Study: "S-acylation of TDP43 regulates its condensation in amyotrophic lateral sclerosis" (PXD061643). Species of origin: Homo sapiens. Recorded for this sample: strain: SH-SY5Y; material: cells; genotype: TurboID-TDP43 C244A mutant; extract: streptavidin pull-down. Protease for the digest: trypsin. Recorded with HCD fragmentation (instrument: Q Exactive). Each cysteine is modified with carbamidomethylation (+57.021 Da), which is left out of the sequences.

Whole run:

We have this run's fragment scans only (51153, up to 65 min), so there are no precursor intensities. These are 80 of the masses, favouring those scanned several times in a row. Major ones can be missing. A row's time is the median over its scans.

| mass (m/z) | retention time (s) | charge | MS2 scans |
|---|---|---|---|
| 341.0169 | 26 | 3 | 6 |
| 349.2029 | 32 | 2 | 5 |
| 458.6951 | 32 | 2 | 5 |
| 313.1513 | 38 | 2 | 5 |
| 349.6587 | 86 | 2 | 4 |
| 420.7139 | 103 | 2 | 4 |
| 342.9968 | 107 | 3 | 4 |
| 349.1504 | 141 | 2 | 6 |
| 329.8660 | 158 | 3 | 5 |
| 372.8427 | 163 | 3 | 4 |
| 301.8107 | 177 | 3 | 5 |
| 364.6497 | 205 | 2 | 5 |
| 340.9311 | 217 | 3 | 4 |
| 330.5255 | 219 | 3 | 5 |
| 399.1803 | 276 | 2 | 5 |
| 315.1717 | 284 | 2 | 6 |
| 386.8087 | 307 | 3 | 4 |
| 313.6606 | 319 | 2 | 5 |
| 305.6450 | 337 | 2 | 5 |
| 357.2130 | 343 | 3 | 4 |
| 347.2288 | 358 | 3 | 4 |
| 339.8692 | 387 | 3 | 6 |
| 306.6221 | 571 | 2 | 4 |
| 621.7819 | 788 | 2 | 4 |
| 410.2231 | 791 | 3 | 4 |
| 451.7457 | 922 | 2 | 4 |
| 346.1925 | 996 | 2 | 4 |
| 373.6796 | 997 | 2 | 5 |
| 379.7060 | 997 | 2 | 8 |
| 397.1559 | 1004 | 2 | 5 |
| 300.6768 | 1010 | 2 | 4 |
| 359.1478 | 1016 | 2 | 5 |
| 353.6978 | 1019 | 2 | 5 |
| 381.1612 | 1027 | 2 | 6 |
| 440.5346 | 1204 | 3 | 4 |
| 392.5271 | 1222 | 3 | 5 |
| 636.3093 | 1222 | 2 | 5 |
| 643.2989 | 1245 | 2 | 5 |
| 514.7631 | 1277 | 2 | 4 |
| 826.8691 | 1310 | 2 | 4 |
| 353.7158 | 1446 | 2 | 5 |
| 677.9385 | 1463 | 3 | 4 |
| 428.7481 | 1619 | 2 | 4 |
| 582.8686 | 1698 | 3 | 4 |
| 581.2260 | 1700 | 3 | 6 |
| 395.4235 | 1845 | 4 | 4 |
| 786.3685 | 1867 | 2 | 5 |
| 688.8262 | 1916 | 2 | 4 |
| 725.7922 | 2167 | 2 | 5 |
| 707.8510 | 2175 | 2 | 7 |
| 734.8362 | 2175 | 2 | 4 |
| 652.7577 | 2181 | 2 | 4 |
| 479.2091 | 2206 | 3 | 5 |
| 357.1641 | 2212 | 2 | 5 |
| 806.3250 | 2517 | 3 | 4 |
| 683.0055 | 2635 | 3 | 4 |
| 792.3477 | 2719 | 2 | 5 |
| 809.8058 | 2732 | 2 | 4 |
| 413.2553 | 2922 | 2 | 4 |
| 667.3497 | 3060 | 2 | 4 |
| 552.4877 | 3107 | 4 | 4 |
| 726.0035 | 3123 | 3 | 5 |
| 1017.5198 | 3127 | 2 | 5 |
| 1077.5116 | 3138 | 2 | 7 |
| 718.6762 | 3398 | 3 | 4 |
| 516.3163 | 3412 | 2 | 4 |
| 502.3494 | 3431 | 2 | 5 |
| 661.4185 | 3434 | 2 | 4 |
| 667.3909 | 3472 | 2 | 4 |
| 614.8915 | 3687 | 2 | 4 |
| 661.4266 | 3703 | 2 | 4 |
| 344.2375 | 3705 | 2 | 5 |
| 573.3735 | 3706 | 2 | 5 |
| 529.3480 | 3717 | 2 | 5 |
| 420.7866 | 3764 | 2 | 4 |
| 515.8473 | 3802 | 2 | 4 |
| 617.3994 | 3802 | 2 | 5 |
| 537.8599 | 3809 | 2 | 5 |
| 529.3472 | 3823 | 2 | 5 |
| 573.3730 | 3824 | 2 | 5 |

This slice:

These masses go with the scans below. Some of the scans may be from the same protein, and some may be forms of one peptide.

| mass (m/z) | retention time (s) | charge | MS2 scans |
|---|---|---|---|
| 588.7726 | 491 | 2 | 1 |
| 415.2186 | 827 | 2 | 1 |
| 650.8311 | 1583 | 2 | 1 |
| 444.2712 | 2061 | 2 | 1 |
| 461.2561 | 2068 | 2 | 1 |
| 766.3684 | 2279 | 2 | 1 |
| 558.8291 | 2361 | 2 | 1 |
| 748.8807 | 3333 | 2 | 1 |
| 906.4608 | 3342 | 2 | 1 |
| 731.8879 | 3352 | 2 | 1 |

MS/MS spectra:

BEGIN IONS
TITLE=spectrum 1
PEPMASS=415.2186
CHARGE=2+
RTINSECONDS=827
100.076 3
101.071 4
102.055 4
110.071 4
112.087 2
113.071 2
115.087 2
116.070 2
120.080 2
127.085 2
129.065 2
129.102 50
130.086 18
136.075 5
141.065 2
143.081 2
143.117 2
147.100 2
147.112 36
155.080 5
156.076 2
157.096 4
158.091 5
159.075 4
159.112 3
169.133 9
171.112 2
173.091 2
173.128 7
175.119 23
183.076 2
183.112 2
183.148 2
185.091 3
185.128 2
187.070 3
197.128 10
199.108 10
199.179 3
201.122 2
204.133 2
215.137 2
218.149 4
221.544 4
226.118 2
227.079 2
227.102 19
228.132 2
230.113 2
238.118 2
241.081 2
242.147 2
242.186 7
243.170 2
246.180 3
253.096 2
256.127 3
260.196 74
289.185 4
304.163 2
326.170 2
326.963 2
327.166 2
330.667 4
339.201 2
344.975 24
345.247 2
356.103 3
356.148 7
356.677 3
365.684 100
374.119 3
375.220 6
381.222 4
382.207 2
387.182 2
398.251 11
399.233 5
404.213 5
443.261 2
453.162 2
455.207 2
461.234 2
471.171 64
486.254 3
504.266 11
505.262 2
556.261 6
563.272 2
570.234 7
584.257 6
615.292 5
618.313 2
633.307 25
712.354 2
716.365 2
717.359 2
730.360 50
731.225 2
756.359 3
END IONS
Assignment: VPEEDLK
Confidence in the match: confident
From: T-complex protein 1 subunit eta (CCT7, Q99832)
Peak labels:
- imm. E, 102.055
- y1-H2O, 129.102
- y1-NH3, 130.086
- y1, 147.112
- a2, 169.133
- b2, 197.128
- int PE-CO, 199.108
- int PE, 227.102
- y2-H2O, 242.186
- y2-NH3, 243.170
- y2, 260.196
- b3, 326.170
- y6-H2O++, 356.677
- y6++, 365.684
- int EED, 374.119
- y3, 375.220
- b4, 455.207
- int PEED, 471.171
- y4-H2O, 486.254
- y4, 504.266
- b5, 570.234
- int PEEDL, 584.257
- y5-H2O, 615.292
- y5, 633.307
- y6-H2O, 712.354
- y6, 730.360

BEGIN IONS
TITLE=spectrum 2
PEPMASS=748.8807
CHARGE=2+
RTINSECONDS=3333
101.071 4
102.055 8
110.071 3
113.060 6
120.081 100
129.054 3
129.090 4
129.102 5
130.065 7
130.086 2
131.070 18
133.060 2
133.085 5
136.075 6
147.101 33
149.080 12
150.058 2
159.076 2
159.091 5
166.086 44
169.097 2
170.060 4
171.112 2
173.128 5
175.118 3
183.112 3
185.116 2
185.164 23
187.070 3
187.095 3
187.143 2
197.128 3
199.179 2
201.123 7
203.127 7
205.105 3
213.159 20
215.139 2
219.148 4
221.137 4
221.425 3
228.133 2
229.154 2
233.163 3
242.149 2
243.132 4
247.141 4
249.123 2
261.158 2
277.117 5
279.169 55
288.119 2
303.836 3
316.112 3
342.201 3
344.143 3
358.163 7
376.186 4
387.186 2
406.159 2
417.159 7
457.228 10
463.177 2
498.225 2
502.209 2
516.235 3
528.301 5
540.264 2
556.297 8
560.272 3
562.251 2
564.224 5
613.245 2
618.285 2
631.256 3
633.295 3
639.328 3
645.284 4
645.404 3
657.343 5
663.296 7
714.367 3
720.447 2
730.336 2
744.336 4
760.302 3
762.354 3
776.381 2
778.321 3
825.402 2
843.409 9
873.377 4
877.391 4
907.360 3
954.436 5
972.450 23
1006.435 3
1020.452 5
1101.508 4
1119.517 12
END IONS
Assignment: VLEDVTGEEFVLF
Confidence in the match: confident
From: Apoptosis inhibitor 5 (API5, Q9BZZ5)
Peak labels:
- imm. E, 102.055
- imm. F, 120.081
- int TG, 159.076
- y1, 166.086
- int VT-CO, 173.128
- int VT-H2O, 183.112
- a2, 185.164
- int GE, 187.070
- int VT, 201.123
- b2, 213.159
- int LE-CO, 215.139
- int FV-CO, 219.148
- int LE, 243.132
- int FV, 247.141
- int EF-CO, 249.123
- y2-H2O, 261.158
- int EF, 277.117
- y2, 279.169
- int TGE, 288.119
- int GEE, 316.112
- b3, 342.201
- int EDV, 344.143
- int EFV, 376.186
- int VTGE, 387.186
- int EEF, 406.159
- int TGEE, 417.159
- b4, 457.228
- int GEEF, 463.177
- a5, 528.301
- b5, 556.297
- b6-H2O, 639.328
- b6, 657.343
- b7, 714.367
- b8-H2O, 825.402
- b8, 843.409
- b9-H2O, 954.436
- b9, 972.450
- b10-H2O, 1101.508
- b10, 1119.517

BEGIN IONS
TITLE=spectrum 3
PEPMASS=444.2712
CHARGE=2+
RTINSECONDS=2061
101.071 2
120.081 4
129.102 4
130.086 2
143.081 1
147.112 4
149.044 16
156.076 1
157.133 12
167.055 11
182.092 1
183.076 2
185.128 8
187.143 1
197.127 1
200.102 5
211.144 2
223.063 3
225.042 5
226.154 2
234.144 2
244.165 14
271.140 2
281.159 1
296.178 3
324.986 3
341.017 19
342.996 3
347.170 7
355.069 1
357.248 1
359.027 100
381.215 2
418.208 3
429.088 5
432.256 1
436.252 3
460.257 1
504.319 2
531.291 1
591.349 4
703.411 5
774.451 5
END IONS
Assignment: LAAQFIPK
Confidence in the match: confident
From: Apoptosis inhibitor 5 (API5, Q9BZZ5)
Peak labels:
- imm. Q, 101.071
- imm. F, 120.081
- y1-H2O, 129.102
- y1-NH3, 130.086
- y1, 147.112
- a2, 157.133
- b2, 185.128
- y2-H2O, 226.154
- y2, 244.165
- int AAQ, 271.140
- int AQF, 347.170
- y3, 357.248
- int AAQF, 418.208
- int AQFI, 460.257
- y4, 504.319
- b5, 531.291
- y6, 703.411
- y7, 774.451

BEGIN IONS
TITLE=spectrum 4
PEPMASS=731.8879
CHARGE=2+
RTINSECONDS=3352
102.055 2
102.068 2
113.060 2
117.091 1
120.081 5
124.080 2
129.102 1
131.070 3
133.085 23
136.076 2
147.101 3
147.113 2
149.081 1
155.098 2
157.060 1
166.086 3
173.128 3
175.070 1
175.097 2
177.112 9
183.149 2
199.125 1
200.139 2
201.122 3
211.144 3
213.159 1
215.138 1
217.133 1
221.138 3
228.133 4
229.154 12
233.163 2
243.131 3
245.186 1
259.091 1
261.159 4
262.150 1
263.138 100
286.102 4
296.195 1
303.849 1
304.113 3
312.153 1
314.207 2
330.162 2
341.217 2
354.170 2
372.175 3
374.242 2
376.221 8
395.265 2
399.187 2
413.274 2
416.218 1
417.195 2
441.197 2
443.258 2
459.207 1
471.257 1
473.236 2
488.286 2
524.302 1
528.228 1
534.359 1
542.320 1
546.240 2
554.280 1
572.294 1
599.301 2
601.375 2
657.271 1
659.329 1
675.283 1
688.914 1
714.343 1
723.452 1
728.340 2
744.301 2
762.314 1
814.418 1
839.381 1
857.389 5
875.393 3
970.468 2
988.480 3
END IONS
Assignment: SSELEESLLVLPF
Confidence in the match: confident
From: WD repeat-containing protein 3 (WDR3, Q9UNX4)
Peak labels:
- imm. E, 102.055
- imm. F, 120.081
- b2-H2O, 157.060
- y1, 166.086
- int SL-CO, 173.128
- b2, 175.070
- int LP-CO, 183.149
- int SL, 201.122
- int LP, 211.144
- int LV, 213.159
- int EL-CO, 215.138
- int EL, 243.131
- int EE, 259.091
- y2, 263.138
- b3-H2O, 286.102
- int SLL-H2O, 296.195
- b3, 304.113
- int SLL, 314.207
- int ELE, 372.175
- y3, 376.221
- b4-H2O, 399.187
- int SLLV, 413.274
- b4, 417.195
- int SELE, 459.207
- b5-H2O, 528.228
- b5, 546.240
- b6-H2O, 657.271
- b6, 675.283
- b7-H2O, 744.301
- b7, 762.314
- b8-H2O, 857.389
- b8, 875.393
- b9-H2O, 970.468
- b9, 988.480

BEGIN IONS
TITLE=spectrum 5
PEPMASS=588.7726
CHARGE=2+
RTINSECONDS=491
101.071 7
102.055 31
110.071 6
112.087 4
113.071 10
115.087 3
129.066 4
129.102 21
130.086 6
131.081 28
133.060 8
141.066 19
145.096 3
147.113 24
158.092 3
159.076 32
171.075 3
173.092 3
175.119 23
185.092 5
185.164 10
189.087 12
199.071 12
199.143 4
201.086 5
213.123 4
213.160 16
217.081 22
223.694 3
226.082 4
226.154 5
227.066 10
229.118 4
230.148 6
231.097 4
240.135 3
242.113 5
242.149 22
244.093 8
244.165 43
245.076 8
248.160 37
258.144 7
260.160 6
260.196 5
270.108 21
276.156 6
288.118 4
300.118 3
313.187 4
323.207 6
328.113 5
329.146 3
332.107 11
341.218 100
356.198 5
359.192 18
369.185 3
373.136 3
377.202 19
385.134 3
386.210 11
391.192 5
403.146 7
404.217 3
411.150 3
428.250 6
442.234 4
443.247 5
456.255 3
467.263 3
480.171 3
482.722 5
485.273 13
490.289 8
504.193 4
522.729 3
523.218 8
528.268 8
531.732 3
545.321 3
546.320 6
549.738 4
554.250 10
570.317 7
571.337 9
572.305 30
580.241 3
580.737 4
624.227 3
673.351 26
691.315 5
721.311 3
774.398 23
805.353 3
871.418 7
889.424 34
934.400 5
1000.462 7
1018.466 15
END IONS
Assignment: ASEDTTSGSPPK
Confidence in the match: confident
From: Apoptosis inhibitor 5 (API5, Q9BZZ5)
Peak labels:
- imm. E, 102.055
- y1-H2O, 129.102
- y1-NH3, 130.086
- a2, 131.081
- b2-H2O, 141.066
- y1, 147.113
- b2, 159.076
- int TS-H2O, 171.075
- int SP, 185.092
- int TS, 189.087
- int SE-H2O, 199.071
- int SE, 217.081
- y2-H2O, 226.154
- int ED-H2O, 227.066
- int GSP, 242.113
- y2, 244.165
- int ED, 245.076
- b3-H2O, 270.108
- b3, 288.118
- y3-H2O, 323.207
- int SGSP, 329.146
- int SED, 332.107
- y3, 341.218
- b4-H2O, 385.134
- b4, 403.146
- y4, 428.250
- y5-H2O, 467.263
- y5, 485.273
- b5, 504.193
- y6, 572.305
- y7, 673.351
- y8, 774.398
- y9-H2O, 871.418
- y9, 889.424
- y10-H2O, 1000.462
- y10, 1018.466

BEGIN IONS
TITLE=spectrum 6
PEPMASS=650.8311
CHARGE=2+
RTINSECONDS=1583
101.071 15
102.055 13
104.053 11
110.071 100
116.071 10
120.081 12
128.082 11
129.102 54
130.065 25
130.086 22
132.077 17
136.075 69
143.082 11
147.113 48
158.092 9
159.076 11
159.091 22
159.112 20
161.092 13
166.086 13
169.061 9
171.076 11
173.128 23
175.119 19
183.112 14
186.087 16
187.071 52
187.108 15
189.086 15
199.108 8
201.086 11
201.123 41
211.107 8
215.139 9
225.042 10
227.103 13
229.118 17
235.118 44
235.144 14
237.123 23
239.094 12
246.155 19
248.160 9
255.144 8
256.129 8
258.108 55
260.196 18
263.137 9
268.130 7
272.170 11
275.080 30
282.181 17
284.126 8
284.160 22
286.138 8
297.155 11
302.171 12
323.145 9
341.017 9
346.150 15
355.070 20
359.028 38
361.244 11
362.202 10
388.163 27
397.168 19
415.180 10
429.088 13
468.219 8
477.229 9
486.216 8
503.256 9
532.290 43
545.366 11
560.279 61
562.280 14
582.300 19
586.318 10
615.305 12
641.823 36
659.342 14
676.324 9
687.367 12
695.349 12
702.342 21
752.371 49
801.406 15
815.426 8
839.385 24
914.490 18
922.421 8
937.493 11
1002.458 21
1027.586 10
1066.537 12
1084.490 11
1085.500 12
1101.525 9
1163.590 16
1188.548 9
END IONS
Assignment: HPENYDLATLK
Confidence in the match: confident
From: General transcription factor II-I (GTF2I, P78347) (or a close relative)
Peak labels:
- imm. E, 102.055
- imm. H, 110.071
- y1-H2O, 129.102
- y1-NH3, 130.086
- imm. Y, 136.075
- y1, 147.113
- b2, 235.118
- y2, 260.196
- b3-H2O, 346.150
- y3, 361.244
- y5, 545.366
- y10++, 582.300
- parent-H2O++, 641.823
- y8, 937.493
- y9, 1066.537
- y10, 1163.590

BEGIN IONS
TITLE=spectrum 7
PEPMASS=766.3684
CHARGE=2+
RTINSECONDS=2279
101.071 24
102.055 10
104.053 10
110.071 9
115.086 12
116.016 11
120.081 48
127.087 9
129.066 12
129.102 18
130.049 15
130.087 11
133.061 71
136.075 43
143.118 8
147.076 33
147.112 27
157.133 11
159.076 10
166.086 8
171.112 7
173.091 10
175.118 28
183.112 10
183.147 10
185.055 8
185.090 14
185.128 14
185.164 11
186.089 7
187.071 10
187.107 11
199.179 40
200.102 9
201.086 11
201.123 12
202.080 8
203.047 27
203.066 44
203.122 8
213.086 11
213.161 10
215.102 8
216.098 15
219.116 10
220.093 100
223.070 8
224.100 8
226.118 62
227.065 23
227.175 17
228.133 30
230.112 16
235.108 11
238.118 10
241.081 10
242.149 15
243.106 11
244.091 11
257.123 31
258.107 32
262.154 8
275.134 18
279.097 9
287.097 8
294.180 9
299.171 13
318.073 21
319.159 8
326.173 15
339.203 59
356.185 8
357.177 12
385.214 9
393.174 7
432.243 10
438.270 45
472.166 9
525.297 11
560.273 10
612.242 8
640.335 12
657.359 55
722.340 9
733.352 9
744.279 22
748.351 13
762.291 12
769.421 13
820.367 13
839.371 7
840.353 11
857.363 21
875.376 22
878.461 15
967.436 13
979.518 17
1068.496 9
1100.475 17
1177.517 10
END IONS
Assignment: EGTDSSQGIPQLVSN
Confidence in the match: confident
From: T-complex protein 1 subunit eta (CCT7, Q99832)
Peak labels:
- imm. Q, 101.071
- a1, 102.055
- y1, 133.061
- a2, 159.076
- b2, 187.071
- y2-H2O, 202.080
- y2-NH3, 203.066
- y2, 220.093
- int QGI, 299.171
- y3, 319.159
- int IPQ, 339.203
- y4, 432.243
- int PQLV, 438.270
- b5-H2O, 472.166
- y6-NH3, 640.335
- y6, 657.359
- b8-H2O, 744.279
- b8, 762.291
- b9-H2O, 857.363
- b9, 875.376
- b11, 1100.475

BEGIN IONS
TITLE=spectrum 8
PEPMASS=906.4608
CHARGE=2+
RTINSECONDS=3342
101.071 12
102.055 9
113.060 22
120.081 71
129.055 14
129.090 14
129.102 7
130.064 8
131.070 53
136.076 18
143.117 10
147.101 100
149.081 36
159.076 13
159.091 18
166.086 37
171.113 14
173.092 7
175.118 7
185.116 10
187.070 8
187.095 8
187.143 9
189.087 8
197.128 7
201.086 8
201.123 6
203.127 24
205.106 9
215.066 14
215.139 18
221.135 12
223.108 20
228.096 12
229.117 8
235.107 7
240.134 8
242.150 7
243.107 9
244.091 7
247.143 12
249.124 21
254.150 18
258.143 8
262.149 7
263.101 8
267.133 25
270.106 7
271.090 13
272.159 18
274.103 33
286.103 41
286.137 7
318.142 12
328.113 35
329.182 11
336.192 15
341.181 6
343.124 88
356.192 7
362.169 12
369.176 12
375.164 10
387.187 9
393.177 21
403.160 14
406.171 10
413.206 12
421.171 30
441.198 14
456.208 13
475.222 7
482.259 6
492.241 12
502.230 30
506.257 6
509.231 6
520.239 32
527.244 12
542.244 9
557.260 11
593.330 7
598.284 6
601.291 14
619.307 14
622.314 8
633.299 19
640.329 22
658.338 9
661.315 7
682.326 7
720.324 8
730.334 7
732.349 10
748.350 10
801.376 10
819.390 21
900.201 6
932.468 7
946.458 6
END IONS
Assignment: SADFVVEAIGTEVGTLGF
Confidence in the match: confident
From: Filamin-C (FLNC, Q14315)
Peak labels:
- imm. E, 102.055
- imm. F, 120.081
- b2, 159.076
- y1, 166.086
- y2, 223.108
- int VGT-H2O, 240.134
- int AIG, 242.150
- int IGT-H2O, 254.150
- int VGT, 258.143
- int IGT, 272.159
- b3, 274.103
- int EVG, 286.137
- int GTLG, 329.182
- y3, 336.192
- int DFV, 362.169
- int GTEV, 387.187
- a4, 393.177
- b4-H2O, 403.160
- b4, 421.171
- a5, 492.241
- b5-H2O, 502.230
- b5, 520.239
- y6, 593.330
- b6-H2O, 601.291
- b6, 619.307
- b7-H2O, 730.334
- b7, 748.350
- b8-H2O, 801.376
- b8, 819.390
- b9, 932.468

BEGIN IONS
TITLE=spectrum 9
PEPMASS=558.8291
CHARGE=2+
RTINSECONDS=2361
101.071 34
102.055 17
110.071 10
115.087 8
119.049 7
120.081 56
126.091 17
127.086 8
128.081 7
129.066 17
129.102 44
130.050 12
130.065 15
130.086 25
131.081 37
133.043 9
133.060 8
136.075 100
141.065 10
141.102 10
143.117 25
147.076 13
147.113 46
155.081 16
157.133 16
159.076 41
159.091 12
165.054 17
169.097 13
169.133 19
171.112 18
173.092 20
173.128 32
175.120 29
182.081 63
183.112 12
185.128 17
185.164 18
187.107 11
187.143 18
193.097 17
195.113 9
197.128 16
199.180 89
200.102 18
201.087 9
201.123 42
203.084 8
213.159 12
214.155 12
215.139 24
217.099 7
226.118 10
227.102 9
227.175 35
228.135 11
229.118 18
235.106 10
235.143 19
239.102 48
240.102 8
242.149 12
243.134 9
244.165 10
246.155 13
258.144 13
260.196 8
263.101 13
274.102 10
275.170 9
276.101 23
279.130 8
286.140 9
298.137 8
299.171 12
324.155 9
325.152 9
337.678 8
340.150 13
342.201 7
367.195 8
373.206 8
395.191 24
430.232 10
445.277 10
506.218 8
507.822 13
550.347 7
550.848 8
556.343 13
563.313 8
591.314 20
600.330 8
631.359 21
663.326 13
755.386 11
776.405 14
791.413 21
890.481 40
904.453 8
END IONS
Assignment: LIVSVDETIK
Confidence in the match: possible
From: T-complex protein 1 subunit eta (CCT7, Q99832), if the peptide is right
Peak labels:
- imm. E, 102.055
- y1-H2O, 129.102
- y1-NH3, 130.086
- y1, 147.113
- a2, 199.180
- b2, 227.175
- y2, 260.196
- y7, 791.413
- y8, 890.481

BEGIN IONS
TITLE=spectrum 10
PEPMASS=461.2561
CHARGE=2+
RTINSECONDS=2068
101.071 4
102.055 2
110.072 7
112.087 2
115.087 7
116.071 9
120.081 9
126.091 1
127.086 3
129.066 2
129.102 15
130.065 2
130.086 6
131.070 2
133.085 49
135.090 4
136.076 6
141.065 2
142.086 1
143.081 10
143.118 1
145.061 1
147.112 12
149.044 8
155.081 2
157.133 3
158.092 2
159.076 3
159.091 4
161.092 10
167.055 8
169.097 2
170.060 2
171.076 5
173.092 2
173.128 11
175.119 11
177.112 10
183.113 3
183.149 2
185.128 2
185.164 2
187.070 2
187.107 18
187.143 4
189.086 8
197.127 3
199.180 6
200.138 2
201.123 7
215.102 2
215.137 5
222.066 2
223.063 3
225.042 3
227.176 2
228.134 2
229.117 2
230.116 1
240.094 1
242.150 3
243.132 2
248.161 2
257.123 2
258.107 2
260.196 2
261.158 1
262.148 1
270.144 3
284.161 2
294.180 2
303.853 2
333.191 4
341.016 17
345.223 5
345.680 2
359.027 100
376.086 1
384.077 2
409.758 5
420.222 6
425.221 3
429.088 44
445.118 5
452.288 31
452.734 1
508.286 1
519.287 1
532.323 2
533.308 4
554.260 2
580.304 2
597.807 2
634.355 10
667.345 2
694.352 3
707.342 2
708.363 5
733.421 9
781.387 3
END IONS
Assignment: STVTLSWK
Confidence in the match: probable
From: Apoptosis inhibitor 5 (API5, Q9BZZ5)
Peak labels:
- y1-H2O, 129.102
- y1-NH3, 130.086
- y1, 147.112
- imm. W, 159.091
- a2, 161.092
- b2-H2O, 171.076
- b2, 189.086
- b3-H2O, 270.144
- y2, 333.191
- y3, 420.222
- y4, 533.308
- y5, 634.355
- y6, 733.421

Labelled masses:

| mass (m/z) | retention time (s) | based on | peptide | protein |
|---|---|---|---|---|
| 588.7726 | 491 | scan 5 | ASEDTTSGSPPK | API5 |
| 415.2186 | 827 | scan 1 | VPEEDLK | CCT7 |
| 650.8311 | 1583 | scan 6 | HPENYDLATLK | GTF2I (or a close relative) |
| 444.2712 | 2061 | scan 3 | LAAQFIPK | API5 |
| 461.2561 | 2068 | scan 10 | STVTLSWK | API5 |
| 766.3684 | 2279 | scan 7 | EGTDSSQGIPQLVSN | CCT7 |
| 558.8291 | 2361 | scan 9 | LIVSVDETIK (uncertain) | CCT7, if the peptide is right |
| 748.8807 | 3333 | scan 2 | VLEDVTGEEFVLF | API5 |
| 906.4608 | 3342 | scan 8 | SADFVVEAIGTEVGTLGF | FLNC |
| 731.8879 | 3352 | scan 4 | SSELEESLLVLPF | WDR3 |

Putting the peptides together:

- Scans 1 and 7: 2 peptides of T-complex protein 1 subunit eta (CCT7, Q99832). These scans cover residues 11-25 and 314-320 of its 543 residues. Scan 9 may belong here too.
- Scans 2, 3, 5 and 10: 4 peptides of Apoptosis inhibitor 5 (API5, Q9BZZ5). These scans cover residues 44-51, 182-194, 437-444 and 456-467 of its 524 residues.